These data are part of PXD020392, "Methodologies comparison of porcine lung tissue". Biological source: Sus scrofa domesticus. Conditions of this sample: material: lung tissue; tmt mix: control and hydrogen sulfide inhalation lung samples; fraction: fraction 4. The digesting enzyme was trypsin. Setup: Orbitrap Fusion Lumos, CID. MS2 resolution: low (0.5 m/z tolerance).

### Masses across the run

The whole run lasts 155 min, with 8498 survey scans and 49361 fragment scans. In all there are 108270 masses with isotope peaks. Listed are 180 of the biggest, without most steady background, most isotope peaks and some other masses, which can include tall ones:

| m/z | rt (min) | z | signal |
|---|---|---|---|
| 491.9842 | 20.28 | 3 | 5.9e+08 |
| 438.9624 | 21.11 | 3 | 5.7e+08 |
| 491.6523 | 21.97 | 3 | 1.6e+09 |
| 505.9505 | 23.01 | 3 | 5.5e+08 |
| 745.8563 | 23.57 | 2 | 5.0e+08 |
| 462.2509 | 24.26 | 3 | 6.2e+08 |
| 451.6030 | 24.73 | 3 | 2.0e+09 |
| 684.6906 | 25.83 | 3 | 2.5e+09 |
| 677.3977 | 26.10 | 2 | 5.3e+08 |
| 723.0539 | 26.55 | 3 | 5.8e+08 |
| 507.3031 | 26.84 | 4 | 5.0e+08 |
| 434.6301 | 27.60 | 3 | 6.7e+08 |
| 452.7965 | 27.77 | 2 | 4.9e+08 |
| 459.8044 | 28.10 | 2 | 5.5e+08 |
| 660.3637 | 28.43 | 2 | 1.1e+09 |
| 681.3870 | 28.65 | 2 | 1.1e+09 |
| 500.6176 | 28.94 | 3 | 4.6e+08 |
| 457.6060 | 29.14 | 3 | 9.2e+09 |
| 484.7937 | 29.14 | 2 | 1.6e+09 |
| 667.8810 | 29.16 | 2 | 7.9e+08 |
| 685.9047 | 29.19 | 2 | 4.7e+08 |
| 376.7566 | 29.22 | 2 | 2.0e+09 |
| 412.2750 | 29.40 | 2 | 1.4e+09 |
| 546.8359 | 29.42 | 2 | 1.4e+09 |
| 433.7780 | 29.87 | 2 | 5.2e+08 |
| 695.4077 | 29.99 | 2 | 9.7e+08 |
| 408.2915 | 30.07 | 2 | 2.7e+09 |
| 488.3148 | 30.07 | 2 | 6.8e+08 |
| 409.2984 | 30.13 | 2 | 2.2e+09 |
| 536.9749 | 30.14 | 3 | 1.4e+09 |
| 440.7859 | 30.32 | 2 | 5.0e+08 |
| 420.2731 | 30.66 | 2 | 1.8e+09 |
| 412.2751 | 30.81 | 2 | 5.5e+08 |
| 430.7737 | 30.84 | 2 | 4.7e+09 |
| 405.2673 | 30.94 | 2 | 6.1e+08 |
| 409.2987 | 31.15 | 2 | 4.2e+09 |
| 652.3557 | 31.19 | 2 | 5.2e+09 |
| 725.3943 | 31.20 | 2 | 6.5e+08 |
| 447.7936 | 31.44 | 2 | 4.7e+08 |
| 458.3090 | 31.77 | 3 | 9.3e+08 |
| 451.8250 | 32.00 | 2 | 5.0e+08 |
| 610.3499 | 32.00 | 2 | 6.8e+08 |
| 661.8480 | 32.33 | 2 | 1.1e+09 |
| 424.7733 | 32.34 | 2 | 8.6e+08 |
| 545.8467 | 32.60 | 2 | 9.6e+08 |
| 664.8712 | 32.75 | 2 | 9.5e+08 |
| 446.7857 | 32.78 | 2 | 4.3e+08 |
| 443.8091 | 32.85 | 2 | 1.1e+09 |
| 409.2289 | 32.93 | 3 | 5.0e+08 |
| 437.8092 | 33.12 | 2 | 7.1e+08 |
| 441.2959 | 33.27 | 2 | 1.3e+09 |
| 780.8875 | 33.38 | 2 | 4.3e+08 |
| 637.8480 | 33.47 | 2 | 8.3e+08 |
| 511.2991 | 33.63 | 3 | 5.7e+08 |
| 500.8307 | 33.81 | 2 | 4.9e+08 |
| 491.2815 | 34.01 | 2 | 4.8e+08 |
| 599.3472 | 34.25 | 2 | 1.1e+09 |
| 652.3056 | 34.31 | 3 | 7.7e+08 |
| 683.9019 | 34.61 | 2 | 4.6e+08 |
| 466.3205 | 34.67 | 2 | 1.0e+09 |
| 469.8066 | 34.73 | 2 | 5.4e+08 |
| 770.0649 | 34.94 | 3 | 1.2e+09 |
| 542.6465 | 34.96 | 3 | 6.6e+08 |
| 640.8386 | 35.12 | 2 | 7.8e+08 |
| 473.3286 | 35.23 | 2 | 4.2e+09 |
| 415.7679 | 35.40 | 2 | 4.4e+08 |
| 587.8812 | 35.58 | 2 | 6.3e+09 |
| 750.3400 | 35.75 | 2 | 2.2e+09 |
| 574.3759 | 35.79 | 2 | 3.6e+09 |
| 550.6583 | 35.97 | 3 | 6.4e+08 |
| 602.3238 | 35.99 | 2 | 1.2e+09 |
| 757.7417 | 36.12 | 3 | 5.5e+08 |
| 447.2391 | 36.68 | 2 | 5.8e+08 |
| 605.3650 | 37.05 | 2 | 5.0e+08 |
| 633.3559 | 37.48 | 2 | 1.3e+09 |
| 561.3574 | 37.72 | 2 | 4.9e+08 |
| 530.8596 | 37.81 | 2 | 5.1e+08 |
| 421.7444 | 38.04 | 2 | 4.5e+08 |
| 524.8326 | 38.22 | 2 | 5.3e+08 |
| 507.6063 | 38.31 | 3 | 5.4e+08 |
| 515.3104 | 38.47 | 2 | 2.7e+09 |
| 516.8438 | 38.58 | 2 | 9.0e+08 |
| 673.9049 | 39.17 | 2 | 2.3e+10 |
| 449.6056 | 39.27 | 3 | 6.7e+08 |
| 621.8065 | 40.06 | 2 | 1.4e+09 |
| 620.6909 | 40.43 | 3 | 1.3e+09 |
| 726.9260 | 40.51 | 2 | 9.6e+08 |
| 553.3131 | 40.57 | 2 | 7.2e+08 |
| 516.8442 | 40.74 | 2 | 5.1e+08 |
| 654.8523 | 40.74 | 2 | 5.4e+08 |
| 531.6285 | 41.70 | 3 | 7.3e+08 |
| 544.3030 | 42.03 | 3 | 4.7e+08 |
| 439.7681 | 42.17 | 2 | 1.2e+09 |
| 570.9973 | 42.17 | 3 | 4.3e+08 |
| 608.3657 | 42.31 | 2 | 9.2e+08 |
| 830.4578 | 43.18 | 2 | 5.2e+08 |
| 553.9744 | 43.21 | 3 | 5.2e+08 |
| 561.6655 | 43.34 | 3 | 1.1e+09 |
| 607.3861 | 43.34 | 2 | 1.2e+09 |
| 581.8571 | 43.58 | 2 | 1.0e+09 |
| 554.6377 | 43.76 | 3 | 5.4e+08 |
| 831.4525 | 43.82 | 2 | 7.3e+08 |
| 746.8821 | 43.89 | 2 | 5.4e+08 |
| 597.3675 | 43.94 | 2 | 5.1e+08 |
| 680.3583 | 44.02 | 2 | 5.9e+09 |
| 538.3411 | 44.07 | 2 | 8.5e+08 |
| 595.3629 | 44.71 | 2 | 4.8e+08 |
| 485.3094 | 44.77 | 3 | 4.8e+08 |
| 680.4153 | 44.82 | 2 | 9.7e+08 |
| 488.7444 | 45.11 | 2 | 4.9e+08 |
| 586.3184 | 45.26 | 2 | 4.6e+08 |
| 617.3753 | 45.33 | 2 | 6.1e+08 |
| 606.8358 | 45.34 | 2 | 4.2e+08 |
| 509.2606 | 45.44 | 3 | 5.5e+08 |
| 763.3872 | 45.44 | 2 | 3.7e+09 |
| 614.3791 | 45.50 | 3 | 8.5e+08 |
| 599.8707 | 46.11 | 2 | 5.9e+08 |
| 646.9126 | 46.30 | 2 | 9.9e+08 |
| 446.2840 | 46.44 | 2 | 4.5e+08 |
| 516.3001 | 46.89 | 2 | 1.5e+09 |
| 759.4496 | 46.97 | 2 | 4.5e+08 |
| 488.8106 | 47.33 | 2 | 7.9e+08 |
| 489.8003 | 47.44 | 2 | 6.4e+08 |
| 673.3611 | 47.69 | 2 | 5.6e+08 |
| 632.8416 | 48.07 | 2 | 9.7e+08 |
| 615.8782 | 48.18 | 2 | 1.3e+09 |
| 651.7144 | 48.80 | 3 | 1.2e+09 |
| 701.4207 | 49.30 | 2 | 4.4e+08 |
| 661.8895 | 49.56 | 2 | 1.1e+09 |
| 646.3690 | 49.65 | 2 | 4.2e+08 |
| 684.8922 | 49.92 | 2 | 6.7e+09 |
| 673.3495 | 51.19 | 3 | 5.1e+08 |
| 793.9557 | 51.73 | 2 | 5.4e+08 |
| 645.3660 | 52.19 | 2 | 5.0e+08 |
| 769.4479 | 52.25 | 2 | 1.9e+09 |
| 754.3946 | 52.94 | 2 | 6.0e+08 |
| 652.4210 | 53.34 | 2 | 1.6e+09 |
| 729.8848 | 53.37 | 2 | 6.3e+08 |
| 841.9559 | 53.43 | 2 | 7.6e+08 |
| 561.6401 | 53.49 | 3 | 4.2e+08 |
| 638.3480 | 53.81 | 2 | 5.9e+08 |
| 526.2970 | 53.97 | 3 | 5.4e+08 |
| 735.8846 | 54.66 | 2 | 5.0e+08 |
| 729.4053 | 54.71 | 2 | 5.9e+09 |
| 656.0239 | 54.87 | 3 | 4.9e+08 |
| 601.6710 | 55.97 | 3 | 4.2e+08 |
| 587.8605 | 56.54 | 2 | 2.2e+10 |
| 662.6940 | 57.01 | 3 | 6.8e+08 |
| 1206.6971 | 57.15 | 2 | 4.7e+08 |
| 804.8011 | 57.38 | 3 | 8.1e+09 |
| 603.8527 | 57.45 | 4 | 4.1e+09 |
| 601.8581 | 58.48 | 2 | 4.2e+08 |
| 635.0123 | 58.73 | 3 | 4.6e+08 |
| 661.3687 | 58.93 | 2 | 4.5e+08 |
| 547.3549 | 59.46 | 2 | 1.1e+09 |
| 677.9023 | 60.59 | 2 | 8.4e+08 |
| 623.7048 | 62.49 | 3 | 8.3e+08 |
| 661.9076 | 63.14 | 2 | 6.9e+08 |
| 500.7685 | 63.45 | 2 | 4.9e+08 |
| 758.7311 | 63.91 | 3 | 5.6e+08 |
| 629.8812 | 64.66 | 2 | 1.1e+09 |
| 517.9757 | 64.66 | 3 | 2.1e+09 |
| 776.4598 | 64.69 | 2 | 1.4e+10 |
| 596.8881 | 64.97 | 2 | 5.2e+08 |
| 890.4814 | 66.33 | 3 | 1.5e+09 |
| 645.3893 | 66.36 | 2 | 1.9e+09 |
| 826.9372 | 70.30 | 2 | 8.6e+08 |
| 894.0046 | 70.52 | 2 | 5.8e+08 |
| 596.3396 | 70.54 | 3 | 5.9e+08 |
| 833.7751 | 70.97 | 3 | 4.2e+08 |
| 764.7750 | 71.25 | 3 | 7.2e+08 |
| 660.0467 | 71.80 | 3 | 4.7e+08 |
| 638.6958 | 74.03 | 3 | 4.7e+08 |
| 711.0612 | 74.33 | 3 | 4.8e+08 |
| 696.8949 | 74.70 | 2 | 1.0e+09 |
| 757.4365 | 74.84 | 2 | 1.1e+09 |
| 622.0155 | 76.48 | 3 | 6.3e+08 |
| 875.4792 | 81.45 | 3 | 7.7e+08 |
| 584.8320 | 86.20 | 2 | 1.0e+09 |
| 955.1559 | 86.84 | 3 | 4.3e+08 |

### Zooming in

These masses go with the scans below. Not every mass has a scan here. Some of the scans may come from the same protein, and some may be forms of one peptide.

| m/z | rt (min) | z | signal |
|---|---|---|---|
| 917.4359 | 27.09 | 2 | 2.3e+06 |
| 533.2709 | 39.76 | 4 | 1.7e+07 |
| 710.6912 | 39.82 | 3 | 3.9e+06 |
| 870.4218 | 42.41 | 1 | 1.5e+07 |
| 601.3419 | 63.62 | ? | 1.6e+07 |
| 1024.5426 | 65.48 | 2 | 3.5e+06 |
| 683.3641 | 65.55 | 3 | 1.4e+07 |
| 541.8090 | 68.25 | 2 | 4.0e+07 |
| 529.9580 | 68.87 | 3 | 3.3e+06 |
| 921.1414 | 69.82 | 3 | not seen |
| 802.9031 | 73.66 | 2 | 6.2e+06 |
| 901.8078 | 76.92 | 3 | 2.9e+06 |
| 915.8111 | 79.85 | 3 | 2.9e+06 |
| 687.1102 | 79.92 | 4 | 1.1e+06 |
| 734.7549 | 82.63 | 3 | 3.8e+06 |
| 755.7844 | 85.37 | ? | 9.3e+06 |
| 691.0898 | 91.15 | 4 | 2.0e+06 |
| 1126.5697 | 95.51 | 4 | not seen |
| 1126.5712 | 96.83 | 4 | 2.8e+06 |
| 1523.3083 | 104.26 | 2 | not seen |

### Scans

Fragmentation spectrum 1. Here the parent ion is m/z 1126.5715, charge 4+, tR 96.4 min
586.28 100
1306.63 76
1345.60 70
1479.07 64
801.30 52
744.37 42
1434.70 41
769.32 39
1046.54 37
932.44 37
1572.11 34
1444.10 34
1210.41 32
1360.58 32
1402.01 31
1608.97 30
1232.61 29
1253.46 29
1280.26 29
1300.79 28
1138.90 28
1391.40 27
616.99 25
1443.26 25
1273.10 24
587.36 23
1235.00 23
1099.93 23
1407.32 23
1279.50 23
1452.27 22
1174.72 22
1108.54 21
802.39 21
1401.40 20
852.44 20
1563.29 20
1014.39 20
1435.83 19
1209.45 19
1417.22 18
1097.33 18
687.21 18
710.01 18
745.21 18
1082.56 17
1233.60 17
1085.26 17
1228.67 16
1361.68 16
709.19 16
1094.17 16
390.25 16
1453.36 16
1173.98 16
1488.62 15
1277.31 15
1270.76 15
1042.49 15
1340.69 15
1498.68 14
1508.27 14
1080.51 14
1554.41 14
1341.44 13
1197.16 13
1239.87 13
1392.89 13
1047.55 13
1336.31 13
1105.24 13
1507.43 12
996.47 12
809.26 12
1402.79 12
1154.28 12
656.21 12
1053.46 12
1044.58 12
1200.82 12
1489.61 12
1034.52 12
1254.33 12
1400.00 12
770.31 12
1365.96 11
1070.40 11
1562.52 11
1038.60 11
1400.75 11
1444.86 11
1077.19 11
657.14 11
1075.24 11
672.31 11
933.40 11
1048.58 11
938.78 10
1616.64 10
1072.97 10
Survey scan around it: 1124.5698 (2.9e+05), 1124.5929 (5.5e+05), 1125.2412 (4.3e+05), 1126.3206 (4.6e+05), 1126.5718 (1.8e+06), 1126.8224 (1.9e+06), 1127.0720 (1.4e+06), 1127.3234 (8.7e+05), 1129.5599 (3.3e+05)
Interpretation: (+229.16)-QGQIIYNWQGAQSTQDEVAASAILTAQLDEELGGTPVQSR via the M+1 peak (0.85)
Protein: Gelsolin (GSN, P20305)
Explained peaks: 390.25 = y3, 586.28 = y5, 687.21 = y6, 744.37 = y7, 801.30 = y8, 1444.10 = y28(2+), 1572.11 = y31(2+), 769.32 = b5, 932.44 = b6, 1046.54 = b7, 1232.61 = b8, 1360.58 = b9, 1488.62 = b11, 1209.45 = b20(2+), 1345.60 = b23(2+), 1402.01 = b24(2+), 1452.27 = b25(2+), 1434.70 = y28-H2O(2+), 587.36 = y5 isotope, 745.21 = y7 isotope, 770.31 = b5 isotope, 802.39 = y8 isotope, 933.40 = b6 isotope, 1047.55 = b7 isotope, 1233.60 = b8 isotope, 1361.68 = b9 isotope, 1489.61 = b11 isotope

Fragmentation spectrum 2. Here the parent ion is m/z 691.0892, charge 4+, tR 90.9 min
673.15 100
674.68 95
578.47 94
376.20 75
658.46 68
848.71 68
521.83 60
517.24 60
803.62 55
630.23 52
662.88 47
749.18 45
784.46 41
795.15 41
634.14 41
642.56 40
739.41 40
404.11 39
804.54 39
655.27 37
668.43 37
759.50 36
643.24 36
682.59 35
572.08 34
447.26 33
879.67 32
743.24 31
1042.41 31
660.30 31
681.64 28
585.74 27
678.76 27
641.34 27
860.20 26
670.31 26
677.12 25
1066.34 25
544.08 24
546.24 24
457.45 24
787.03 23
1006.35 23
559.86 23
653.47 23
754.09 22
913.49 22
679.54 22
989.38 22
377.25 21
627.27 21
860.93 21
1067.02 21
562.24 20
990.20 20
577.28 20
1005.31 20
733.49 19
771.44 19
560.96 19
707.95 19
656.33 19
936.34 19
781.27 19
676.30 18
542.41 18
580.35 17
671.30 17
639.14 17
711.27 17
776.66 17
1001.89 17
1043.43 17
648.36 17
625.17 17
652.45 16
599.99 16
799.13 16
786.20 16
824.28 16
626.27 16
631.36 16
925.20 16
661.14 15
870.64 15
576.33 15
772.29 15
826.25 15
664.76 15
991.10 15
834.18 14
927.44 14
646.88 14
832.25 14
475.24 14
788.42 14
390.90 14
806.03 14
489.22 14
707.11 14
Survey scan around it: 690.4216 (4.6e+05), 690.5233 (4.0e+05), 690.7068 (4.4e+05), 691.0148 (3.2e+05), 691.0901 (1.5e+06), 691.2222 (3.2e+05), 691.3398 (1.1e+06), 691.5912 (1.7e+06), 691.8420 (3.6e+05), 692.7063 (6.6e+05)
Interpretation: (+229.16)-IAQLEEELEEEQSNMELLNDR (0.99)
Protein: Myosin-10 (A0A480HB69)
Explained peaks: 404.11 = y3, 517.24 = y4, 630.23 = y5, 759.50 = y6, 674.68 = y11(2+), 739.41 = y12(2+), 803.62 = y13(2+), 925.20 = y15(2+), 989.38 = y16(2+), 542.41 = b3, 655.27 = b4, 784.46 = b5, 913.49 = b6, 1042.41 = b7, 879.67 = b13(2+), 1001.89 = b15(2+), 631.36 = y5 isotope, 656.33 = b4 isotope, 1043.43 = b7 isotope

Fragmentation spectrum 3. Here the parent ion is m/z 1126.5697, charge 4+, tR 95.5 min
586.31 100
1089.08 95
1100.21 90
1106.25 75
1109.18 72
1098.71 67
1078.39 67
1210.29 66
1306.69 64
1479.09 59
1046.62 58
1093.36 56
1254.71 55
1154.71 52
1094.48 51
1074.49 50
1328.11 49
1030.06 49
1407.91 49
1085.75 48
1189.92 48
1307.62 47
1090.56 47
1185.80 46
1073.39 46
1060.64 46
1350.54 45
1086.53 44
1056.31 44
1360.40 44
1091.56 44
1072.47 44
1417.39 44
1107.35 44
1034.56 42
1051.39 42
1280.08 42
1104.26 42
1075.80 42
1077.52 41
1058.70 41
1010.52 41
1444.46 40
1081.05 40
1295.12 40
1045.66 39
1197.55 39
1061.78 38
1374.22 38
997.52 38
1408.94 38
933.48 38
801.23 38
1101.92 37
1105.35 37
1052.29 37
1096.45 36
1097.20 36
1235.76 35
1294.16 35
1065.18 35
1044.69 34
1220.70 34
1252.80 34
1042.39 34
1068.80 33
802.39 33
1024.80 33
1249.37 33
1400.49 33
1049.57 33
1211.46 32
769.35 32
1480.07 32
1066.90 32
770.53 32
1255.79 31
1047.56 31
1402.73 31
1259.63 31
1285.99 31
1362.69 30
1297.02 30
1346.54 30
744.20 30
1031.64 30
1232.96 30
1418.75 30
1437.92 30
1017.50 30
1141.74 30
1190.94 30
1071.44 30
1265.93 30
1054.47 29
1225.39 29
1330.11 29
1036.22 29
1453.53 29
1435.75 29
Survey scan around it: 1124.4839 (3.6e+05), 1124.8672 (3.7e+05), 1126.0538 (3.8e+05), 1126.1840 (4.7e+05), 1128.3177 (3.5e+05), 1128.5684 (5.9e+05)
Interpretation: (+229.16)-QGQIIYNWQGAQSTQDEVAASAILTAQLDEELGGTPVQSR via the M+1 peak (0.35)
Protein: Gelsolin (GSN, P20305), if the peptide is right
Explained peaks: 586.31 = y5, 801.23 = y8, 1285.99 = y25(2+), 769.35 = b5, 1046.62 = b7, 1400.49 = y27(2+) or y13, 1047.56 = b7 isotope

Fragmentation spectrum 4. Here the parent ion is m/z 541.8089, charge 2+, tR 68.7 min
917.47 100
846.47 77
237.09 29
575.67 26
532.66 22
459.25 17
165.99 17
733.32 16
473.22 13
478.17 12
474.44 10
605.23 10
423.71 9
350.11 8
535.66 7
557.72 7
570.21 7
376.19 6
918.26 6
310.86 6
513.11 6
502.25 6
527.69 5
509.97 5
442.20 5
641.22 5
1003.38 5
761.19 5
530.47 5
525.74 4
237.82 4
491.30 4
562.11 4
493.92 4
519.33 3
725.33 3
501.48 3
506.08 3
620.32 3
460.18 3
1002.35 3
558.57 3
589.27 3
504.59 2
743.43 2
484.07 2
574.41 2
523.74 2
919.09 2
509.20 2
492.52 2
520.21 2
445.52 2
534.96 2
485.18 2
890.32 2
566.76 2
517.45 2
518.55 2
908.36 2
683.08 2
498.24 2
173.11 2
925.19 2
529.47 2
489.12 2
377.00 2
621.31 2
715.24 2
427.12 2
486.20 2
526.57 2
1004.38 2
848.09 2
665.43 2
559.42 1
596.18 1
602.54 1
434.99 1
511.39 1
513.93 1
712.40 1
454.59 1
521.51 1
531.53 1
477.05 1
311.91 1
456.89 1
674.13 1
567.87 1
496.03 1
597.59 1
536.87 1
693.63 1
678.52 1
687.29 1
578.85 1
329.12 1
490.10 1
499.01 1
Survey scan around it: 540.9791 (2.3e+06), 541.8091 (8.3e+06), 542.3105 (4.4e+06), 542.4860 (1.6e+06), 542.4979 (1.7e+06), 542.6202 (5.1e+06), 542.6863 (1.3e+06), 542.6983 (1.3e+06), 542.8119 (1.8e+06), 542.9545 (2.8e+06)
Interpretation: (+229.16)-VIQYLAM(+15.99) (0.99)
Protein: a variant or close relative of Myosin-10 (A0A480HB69)
Explained peaks: 165.99 = y1, 237.09 = y2, 350.11 = y3, 513.11 = y4, 641.22 = y5, 442.20 = b2, 570.21 = b3, 733.32 = b4, 846.47 = b5, 917.47 = b6, 532.66 = p-H2O(2+), 513.93 = y4 isotope

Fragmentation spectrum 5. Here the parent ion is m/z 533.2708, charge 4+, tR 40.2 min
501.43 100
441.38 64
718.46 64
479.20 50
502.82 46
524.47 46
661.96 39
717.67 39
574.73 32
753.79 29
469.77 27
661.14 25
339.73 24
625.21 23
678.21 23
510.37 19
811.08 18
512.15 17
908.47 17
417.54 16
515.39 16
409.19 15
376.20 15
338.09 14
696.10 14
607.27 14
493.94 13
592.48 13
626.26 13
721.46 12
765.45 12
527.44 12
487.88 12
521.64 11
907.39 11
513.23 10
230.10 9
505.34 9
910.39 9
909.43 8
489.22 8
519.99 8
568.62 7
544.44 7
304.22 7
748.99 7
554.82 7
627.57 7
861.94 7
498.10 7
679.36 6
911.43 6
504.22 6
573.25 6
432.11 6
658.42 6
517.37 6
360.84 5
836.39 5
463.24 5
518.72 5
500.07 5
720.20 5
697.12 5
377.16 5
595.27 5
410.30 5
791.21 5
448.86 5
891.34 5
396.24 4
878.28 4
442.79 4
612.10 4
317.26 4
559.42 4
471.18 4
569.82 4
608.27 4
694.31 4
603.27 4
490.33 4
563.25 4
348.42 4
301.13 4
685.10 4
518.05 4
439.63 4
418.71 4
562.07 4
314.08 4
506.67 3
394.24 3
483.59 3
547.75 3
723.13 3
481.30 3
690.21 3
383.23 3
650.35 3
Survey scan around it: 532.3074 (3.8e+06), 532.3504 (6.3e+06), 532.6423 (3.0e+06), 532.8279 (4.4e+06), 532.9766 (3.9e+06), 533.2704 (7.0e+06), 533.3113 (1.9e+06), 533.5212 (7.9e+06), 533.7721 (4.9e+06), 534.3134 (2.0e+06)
Interpretation: (+229.16)-HEM(+15.99)PPHIYAIADTAYR (0.95)
Protein: a variant or close relative of Myosin-10 (A0A480HB69)
Explained peaks: 338.09 = y2, 409.19 = y3, 625.21 = y5, 487.88 = b6(2+), 661.14 = b9(2+), 717.67 = b10(2+), 753.79 = b11(2+), 502.82 = b11(3+), 811.08 = b12(2+), 574.73 = b13(3+), 678.21 = y6-H2O, 696.10 = y12(2+) or y6, 410.30 = y3 isotope, 679.36 = y6-H2O isotope

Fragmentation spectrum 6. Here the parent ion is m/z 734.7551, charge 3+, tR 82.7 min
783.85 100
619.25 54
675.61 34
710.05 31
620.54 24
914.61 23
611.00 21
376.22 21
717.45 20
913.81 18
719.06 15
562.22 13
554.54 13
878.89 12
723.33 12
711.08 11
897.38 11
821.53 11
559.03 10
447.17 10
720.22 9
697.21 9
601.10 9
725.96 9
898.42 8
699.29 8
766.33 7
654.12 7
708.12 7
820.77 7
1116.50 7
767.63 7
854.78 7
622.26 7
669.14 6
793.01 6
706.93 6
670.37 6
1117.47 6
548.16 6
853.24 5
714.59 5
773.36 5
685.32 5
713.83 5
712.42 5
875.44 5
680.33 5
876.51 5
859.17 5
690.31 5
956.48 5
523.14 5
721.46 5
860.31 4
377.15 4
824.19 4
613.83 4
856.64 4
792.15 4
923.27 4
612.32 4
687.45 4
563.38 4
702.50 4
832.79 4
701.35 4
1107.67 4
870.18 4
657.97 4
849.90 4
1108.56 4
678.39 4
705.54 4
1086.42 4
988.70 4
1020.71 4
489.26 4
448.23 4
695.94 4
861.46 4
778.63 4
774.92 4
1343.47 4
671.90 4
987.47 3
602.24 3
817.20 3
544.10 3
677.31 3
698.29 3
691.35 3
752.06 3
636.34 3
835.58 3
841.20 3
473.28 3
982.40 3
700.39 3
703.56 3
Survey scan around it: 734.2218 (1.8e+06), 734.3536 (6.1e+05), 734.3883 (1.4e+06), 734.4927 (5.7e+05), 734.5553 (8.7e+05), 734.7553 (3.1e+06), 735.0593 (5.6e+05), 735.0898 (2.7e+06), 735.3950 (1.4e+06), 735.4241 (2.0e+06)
Interpretation: (+229.16)-QLLQANPILESFGN(+0.98)AK(+229.16) (0.95)
Protein: a variant or close relative of Myosin-10 (A0A480HB69)
Explained peaks: 376.22 = y1, 447.17 = y2, 562.22 = y3, 619.25 = y4, 982.40 = y7, 548.16 = y8(2+), 712.42 = b4, 897.38 = b6, 1107.67 = b8, 554.54 = b8(2+), 611.00 = b9(2+), 675.61 = b10(2+), 719.06 = b11(2+), 878.89 = b14(2+), 913.81 = b15(2+), 783.85 = b12-H2O(2+), 710.05 = b11-H2O(2+) or y11(2+), 377.15 = y1 isotope, 448.23 = y2 isotope, 563.38 = y3 isotope, 898.42 = b6 isotope

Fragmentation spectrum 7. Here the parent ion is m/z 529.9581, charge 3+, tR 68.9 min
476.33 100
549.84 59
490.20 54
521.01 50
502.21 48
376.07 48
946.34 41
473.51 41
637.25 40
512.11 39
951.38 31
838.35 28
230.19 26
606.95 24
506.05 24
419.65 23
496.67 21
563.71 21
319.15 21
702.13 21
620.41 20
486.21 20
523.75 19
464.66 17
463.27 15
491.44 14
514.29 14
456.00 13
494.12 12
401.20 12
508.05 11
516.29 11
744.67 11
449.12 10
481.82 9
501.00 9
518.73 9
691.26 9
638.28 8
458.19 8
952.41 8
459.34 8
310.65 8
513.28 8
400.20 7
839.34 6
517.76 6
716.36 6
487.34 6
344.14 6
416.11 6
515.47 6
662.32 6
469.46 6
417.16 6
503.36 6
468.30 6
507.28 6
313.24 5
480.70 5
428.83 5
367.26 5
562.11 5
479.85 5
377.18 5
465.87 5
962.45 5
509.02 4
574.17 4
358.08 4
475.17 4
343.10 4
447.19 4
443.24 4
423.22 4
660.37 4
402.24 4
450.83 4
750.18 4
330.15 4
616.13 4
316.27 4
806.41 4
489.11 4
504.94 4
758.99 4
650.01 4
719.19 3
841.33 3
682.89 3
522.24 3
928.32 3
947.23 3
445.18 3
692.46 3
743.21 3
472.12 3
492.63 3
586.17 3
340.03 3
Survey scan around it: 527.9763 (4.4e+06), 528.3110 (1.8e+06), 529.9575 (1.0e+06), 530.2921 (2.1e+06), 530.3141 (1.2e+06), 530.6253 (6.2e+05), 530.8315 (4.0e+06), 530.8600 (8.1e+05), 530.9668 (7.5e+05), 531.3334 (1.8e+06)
Interpretation: (+229.16)-SNMEFLFNK(+229.16) (0.99)
Protein: Dolichyl-diphosphooligosaccharide--protein glycosyltransferase subunit MAGT1 (MAGT1, K7GKA5)
Explained peaks: 490.20 = y2, 637.25 = y3, 319.15 = y3(2+), 449.12 = y5(2+), 514.29 = y6(2+), 562.11 = b3, 691.26 = b4, 838.35 = b5, 419.65 = b5(2+), 951.38 = b6, 476.33 = b6(2+), 549.84 = b7(2+), 606.95 = b8(2+), 376.07 = y1 or y4(2+), 638.28 = y3 isotope, 692.46 = b4 isotope, 839.34 = b5 isotope, 952.41 = b6 isotope

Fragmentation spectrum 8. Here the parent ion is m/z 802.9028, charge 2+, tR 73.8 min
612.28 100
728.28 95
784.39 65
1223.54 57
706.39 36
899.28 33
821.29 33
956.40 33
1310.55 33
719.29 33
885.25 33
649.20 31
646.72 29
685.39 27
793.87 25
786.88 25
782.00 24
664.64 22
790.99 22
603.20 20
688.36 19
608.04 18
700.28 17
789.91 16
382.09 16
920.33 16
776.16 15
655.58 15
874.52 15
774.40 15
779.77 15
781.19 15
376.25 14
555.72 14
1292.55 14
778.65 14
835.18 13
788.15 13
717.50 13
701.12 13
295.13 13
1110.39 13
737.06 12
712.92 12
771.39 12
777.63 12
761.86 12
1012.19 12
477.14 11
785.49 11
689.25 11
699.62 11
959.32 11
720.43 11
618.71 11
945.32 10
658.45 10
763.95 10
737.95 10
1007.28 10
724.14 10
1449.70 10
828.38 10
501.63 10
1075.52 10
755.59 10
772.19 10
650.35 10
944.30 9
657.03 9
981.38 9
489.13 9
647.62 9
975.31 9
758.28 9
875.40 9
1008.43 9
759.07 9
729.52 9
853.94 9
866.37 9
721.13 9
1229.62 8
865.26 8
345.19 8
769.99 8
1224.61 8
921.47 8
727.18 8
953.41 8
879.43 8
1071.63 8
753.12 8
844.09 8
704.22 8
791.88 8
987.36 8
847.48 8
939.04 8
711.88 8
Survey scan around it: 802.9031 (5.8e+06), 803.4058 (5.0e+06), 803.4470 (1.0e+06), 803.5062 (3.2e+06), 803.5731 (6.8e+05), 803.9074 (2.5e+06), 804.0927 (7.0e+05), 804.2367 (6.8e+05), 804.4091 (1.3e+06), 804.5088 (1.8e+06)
Interpretation: (+229.16)-DPDQVDGPGLSYL (0.99)
Protein: Gelsolin (GSN, P20305)
Explained peaks: 295.13 = y2, 382.09 = y3, 649.20 = y6, 706.39 = y7, 821.29 = y8, 920.33 = y9, 345.19 = b1, 685.39 = b4, 784.39 = b5, 899.28 = b6, 956.40 = b7, 1110.39 = b9, 1223.54 = b10, 1310.55 = b11, 1292.55 = b11-H2O, 793.87 = p-H2O(2+), 650.35 = y6 isotope, 785.49 = b5 isotope, 921.47 = y9 isotope, 1224.61 = b10 isotope

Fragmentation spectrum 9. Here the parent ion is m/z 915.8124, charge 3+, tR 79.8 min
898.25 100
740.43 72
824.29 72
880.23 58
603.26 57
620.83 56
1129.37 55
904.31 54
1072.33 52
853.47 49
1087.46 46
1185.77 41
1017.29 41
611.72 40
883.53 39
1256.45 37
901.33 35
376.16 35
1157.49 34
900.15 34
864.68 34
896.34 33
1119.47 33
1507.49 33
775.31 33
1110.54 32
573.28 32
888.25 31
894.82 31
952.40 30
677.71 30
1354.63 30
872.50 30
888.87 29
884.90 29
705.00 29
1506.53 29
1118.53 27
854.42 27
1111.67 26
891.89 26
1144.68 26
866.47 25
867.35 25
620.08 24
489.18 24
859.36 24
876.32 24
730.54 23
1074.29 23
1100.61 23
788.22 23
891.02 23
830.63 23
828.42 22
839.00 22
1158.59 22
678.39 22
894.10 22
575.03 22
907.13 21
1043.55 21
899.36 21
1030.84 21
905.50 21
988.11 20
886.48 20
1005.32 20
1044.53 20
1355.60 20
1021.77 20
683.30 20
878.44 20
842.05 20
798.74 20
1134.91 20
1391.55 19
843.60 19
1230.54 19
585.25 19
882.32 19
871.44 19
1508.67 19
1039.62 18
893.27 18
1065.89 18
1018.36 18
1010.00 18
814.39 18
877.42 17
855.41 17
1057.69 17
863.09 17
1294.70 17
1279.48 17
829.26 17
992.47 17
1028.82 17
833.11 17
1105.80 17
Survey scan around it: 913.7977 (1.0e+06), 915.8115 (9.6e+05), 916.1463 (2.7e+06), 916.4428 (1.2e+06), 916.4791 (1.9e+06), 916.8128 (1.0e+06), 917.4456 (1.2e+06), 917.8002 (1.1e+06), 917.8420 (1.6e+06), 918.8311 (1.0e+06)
Interpretation: (+229.16)-VEDMAELTC(+57.02)LN(+0.98)EASVLHNLK(+229.16) (0.90)
Protein: Myosin-10 (A0A480HB69)
Explained peaks: 376.16 = y1, 489.18 = y2, 603.26 = y3, 740.43 = y4, 853.47 = y5, 952.40 = y6, 1039.62 = y7, 1110.54 = y8, 1354.63 = y10, 677.71 = y10(2+), 814.39 = y12(2+), 864.68 = y13(2+), 1021.77 = y16(2+), 1087.46 = y17(2+), 1144.68 = y18(2+), 573.28 = b3, 775.31 = b5, 904.31 = b6, 1017.29 = b7, 1118.53 = b8, 1391.55 = b10, 1506.53 = b11, 1072.33 = b17(2+), 1129.37 = b18(2+), 1185.77 = b19(2+), 585.25 = y3-H2O, 876.32 = a6, 854.42 = y5 isotope, 905.50 = b6 isotope, 1018.36 = b7 isotope, 1111.67 = y8 isotope, 1355.60 = y10 isotope, 1507.49 = b11 isotope

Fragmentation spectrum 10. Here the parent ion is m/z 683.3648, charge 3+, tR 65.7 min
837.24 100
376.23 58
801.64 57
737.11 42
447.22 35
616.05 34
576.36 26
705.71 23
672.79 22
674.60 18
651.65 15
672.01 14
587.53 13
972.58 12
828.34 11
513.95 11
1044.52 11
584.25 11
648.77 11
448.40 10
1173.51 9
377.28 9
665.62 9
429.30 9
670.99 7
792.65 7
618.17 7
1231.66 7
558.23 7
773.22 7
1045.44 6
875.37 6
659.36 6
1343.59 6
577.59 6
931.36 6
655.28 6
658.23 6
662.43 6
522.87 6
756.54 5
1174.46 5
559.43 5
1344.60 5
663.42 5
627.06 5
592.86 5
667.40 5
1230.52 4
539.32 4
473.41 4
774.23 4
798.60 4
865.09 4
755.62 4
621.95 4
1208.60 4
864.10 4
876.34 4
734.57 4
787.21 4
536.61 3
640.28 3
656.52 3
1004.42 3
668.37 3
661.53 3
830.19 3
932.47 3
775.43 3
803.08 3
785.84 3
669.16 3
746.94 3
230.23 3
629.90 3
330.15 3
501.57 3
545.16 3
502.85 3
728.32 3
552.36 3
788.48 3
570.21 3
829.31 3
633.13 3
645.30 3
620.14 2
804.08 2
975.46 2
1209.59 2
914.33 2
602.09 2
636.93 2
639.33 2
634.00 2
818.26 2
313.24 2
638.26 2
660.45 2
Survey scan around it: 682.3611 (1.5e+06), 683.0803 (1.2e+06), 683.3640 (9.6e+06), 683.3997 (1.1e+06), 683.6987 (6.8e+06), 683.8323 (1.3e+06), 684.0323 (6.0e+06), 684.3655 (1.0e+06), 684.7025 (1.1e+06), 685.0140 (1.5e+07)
Interpretation: (+229.16)-VDDDVGTIEGLEEAK(+229.16) (0.99)
Protein: Myosin-10 (A0A480HB69)
Explained peaks: 376.23 = y1, 447.22 = y2, 576.36 = y3, 875.37 = y6, 1004.42 = y7, 502.85 = y7(2+), 803.08 = y13(2+), 773.22 = b5, 931.36 = b7, 1044.52 = b8, 1173.51 = b9, 587.53 = b9(2+), 1230.52 = b10, 616.05 = b10(2+), 1343.59 = b11, 672.79 = b11(2+), 737.11 = b12(2+), 801.64 = b13(2+), 837.24 = b14(2+), 429.30 = y2-H2O, 513.95 = b8-H2O(2+), 828.34 = b14-H2O(2+) or b14-NH3(2+), 377.28 = y1 isotope, 448.40 = y2 isotope, 774.23 = b5 isotope, 876.34 = y6 isotope, 932.47 = b7 isotope, 1045.44 = b8 isotope, 1174.46 = b9 isotope, 1344.60 = b11 isotope

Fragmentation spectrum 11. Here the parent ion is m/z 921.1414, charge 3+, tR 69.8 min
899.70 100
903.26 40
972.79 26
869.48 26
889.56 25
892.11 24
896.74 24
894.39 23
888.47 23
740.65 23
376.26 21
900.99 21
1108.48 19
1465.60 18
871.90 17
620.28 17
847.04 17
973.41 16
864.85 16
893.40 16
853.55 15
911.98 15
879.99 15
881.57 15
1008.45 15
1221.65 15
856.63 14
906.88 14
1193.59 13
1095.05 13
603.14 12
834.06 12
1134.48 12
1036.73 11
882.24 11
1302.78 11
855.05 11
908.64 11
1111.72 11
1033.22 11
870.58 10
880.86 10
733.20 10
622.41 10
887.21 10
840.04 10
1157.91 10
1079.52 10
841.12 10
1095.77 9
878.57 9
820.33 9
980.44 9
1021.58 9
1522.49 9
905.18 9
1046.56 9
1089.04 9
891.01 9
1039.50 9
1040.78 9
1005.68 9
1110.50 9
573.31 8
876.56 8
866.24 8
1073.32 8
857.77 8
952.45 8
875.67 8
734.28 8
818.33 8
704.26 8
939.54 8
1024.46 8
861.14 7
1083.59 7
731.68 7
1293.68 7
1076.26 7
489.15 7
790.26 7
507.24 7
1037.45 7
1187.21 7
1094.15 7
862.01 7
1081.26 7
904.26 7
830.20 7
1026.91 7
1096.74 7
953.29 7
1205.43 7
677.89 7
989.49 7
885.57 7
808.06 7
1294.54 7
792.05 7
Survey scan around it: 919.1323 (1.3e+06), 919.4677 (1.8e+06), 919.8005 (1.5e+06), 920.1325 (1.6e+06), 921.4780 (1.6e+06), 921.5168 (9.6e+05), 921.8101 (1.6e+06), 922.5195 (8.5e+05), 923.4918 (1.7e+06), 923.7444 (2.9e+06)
Compared with scan 9, the neutral mass is about 15.99 Da heavier. Shared peaks include scan 9's y1, y4, y5, y6, y7, y8, y10(2+) and y13(2+). Moved by the same mass, divided by the ion's charge: that scan's b8 to 1134.48, b19(2+) to 1193.59, y17(2+) to 1095.05.
Interpretation: (+229.16)-VEDM(+15.99)AELTC(+57.02)LN(+0.98)EASVLHNLK(+229.16) (0.98)
Protein: Myosin-10 (A0A480HB69)
Explained peaks: 376.26 = y1, 740.65 = y4, 853.55 = y5, 952.45 = y6, 1039.50 = y7, 1110.50 = y8, 677.89 = y10(2+), 864.85 = y13(2+), 1095.05 = y17(2+), 573.31 = b3, 1134.48 = b8, 704.26 = b10(2+), 1193.59 = b19(2+), 1221.65 = y9-H2O, 1021.58 = y16(2+) or y7-H2O

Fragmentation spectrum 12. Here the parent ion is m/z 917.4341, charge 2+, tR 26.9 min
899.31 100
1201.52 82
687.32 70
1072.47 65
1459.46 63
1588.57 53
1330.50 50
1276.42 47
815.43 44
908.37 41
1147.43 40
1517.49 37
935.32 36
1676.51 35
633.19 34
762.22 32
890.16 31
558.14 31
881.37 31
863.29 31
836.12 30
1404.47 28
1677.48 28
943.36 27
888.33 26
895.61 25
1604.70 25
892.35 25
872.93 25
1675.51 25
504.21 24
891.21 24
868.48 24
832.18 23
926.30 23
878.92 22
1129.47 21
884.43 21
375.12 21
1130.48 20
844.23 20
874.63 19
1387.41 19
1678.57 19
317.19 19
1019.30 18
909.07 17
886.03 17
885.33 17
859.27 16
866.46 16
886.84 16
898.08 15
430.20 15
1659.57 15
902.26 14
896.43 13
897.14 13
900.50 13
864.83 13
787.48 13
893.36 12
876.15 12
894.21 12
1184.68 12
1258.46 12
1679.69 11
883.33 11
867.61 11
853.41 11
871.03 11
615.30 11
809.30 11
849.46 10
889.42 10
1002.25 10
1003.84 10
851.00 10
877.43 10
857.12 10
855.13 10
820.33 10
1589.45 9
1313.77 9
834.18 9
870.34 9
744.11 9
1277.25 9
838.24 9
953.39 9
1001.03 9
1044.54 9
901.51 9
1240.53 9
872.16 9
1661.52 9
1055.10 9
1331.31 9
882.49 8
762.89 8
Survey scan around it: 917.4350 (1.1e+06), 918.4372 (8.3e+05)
Interpretation: (+229.16)-SLQEQQEEEEEAR (0.99)
Protein: Myosin-10 (A0A480HB69)
Explained peaks: 375.12 = y3, 504.21 = y4, 633.19 = y5, 762.22 = y6, 1019.30 = y8, 1147.43 = y9, 1276.42 = y10, 1404.47 = y11, 1517.49 = y12, 317.19 = b1, 430.20 = b2, 558.14 = b3, 687.32 = b4, 815.43 = b5, 943.36 = b6, 1072.47 = b7, 1201.52 = b8, 1330.50 = b9, 1459.46 = b10, 1588.57 = b11, 1659.57 = b12, 1002.25 = y8-NH3, 1258.46 = y10-H2O, 1387.41 = y11-NH3, 926.30 = b6-NH3, 908.37 = p-H2O(2+), 1277.25 = y10 isotope, 1331.31 = b9 isotope, 1589.45 = b11 isotope

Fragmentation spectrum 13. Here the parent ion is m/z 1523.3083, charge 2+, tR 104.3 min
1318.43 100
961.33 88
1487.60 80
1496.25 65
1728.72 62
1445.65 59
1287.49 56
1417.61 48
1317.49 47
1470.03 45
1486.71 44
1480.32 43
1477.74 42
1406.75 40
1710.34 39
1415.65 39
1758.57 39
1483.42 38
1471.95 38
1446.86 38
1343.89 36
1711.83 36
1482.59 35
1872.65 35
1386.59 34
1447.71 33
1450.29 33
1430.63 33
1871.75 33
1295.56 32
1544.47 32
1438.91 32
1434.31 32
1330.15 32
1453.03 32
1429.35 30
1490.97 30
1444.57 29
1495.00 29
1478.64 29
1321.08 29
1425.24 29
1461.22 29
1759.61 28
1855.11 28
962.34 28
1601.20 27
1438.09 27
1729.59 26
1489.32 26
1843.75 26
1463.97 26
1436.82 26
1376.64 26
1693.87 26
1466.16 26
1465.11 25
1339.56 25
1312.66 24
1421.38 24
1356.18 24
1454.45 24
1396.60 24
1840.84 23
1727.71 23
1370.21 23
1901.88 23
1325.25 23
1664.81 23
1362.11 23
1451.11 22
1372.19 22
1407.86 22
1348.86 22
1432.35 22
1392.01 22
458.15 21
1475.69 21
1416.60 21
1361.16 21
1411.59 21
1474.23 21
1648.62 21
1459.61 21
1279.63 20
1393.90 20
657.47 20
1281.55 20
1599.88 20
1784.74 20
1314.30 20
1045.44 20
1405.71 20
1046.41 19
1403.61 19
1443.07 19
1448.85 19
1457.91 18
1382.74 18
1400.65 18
Interpretation: (+229.16)-LDGETTDLQDQIAELQAQIDELK(+229.16) via the M+1 peak (0.75)
Protein: Myosin-10 (A0A480HB69), if the peptide is right
Explained peaks: 1045.44 = y7, 1415.65 = y10, 1486.71 = y11, 1599.88 = y12, 1727.71 = y13, 458.15 = b2, 961.33 = b7, 1317.49 = b10, 1445.65 = b11, 1871.75 = b15, 962.34 = b7 isotope, 1416.60 = y10 isotope, 1872.65 = b15 isotope

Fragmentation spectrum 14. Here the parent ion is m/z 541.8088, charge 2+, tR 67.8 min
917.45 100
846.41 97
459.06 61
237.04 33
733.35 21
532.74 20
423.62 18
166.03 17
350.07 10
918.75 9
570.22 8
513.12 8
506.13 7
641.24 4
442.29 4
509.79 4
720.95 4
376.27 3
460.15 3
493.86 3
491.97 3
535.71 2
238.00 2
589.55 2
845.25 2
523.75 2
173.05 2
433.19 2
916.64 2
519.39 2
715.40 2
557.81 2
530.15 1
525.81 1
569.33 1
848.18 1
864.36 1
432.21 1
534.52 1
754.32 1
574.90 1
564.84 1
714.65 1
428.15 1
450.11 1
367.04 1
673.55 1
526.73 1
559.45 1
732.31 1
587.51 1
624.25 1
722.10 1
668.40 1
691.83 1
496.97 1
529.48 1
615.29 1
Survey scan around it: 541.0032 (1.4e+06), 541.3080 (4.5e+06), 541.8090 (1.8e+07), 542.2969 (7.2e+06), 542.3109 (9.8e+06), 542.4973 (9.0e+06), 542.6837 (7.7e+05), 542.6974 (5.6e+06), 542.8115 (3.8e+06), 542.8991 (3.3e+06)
Same precursor as scan 4. Shared peaks include that scan's b4, b5, b6, y1, y2, y3, y4 and y5.
Interpretation: (+229.16)-VIQYLAM(+15.99) (0.99)
Protein: a variant or close relative of Myosin-10 (A0A480HB69)
Explained peaks: 166.03 = y1, 237.04 = y2, 350.07 = y3, 513.12 = y4, 641.24 = y5, 442.29 = b2, 570.22 = b3, 733.35 = b4, 846.41 = b5, 917.45 = b6, 532.74 = p-H2O(2+)

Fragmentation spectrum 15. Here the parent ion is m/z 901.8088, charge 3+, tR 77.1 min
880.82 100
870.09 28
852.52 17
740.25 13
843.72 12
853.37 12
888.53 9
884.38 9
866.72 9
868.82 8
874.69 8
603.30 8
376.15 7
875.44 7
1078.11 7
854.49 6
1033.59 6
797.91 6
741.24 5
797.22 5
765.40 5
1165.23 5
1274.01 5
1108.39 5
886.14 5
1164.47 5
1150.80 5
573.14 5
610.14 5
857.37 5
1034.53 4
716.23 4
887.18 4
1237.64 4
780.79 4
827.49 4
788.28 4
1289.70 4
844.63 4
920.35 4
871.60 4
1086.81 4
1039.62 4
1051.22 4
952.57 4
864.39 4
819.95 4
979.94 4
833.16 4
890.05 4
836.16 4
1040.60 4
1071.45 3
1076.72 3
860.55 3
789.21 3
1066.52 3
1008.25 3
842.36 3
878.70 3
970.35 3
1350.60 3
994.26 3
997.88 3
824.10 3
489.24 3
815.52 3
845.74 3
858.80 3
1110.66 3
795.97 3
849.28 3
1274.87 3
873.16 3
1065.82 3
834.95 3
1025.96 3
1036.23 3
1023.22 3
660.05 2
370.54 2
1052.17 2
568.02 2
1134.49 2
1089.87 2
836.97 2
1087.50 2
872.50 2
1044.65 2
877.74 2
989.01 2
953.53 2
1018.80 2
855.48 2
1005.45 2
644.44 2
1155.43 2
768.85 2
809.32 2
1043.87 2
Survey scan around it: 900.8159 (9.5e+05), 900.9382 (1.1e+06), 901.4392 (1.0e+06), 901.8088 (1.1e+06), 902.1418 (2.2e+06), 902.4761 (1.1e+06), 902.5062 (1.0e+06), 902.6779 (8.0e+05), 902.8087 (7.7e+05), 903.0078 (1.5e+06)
Compared with scan 11, this peptide measures about 58.00 Da lighter. Shared peaks include scan 11's b3, b8, y1, y4, y6, y7 and y8.
Interpretation: (+229.16)-VEDM(+15.99)AELTCLNEASVLHNLK(+229.16) (0.99)
Protein: Myosin-10 (A0A480HB69)
Explained peaks: 376.15 = y1, 489.24 = y2, 603.30 = y3, 740.25 = y4, 952.57 = y6, 1039.62 = y7, 1110.66 = y8, 573.14 = b3, 920.35 = b6, 1134.49 = b8, 1350.60 = b10, 741.24 = y4 isotope, 953.53 = y6 isotope

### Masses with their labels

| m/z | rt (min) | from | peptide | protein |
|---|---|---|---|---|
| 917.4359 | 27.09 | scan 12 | (+229.16)-SLQEQQEEEEEAR | Myosin-10 (A0A480HB69) |
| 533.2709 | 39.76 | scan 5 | (+229.16)-HEM(+15.99)PPHIYAIADTAYR | a variant or close relative of Myosin-10 (A0A480HB69) |
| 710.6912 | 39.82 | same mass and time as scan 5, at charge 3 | (+229.16)-HEM(+15.99)PPHIYAIADTAYR | a variant or close relative of Myosin-10 (A0A480HB69) |
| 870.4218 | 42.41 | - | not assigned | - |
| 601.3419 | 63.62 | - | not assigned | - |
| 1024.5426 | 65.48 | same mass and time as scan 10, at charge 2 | (+229.16)-VDDDVGTIEGLEEAK(+229.16) | Myosin-10 (A0A480HB69) |
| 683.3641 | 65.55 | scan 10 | (+229.16)-VDDDVGTIEGLEEAK(+229.16) | Myosin-10 (A0A480HB69) |
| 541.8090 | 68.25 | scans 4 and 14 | (+229.16)-VIQYLAM(+15.99) | a variant or close relative of Myosin-10 (A0A480HB69) |
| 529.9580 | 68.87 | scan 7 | (+229.16)-SNMEFLFNK(+229.16) | MAGT1 |
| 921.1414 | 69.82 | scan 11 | (+229.16)-VEDM(+15.99)AELTC(+57.02)LN(+0.98)EASVLHNLK(+229.16) | Myosin-10 (A0A480HB69) |
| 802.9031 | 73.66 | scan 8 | (+229.16)-DPDQVDGPGLSYL | GSN |
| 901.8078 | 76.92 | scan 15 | (+229.16)-VEDM(+15.99)AELTCLNEASVLHNLK(+229.16) | Myosin-10 (A0A480HB69) |
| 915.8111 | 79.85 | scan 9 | (+229.16)-VEDMAELTC(+57.02)LN(+0.98)EASVLHNLK(+229.16) | Myosin-10 (A0A480HB69) |
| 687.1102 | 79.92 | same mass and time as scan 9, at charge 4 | (+229.16)-VEDMAELTC(+57.02)LN(+0.98)EASVLHNLK(+229.16) | Myosin-10 (A0A480HB69) |
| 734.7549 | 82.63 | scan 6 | (+229.16)-QLLQANPILESFGN(+0.98)AK(+229.16) | a variant or close relative of Myosin-10 (A0A480HB69) |
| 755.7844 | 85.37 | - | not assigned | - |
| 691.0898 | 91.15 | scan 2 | (+229.16)-IAQLEEELEEEQSNMELLNDR | Myosin-10 (A0A480HB69) |
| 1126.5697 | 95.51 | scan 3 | (+229.16)-QGQIIYNWQGAQSTQDEVAASAILTAQLDEELGGTPVQSR via the M+1 peak (only a guess) | GSN, if the peptide is right |
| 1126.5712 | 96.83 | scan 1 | (+229.16)-QGQIIYNWQGAQSTQDEVAASAILTAQLDEELGGTPVQSR via the M+1 peak | GSN |
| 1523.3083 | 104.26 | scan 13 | (+229.16)-LDGETTDLQDQIAELQAQIDELK(+229.16) via the M+1 peak (uncertain) | Myosin-10 (A0A480HB69), if the peptide is right |

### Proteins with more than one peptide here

- Scans 1 and 8: 2 peptides of Gelsolin (GSN, P20305). These scans cover residues 388-400 and 476-515 of its 772 residues. Scan 3 may belong here too.
- Scans 2, 4, 5, 6, 9, 10, 11, 12, 14 and 15: 7 peptides of Myosin-10 (A0A480HB69) or of its close relatives. Scan 13 may belong here too.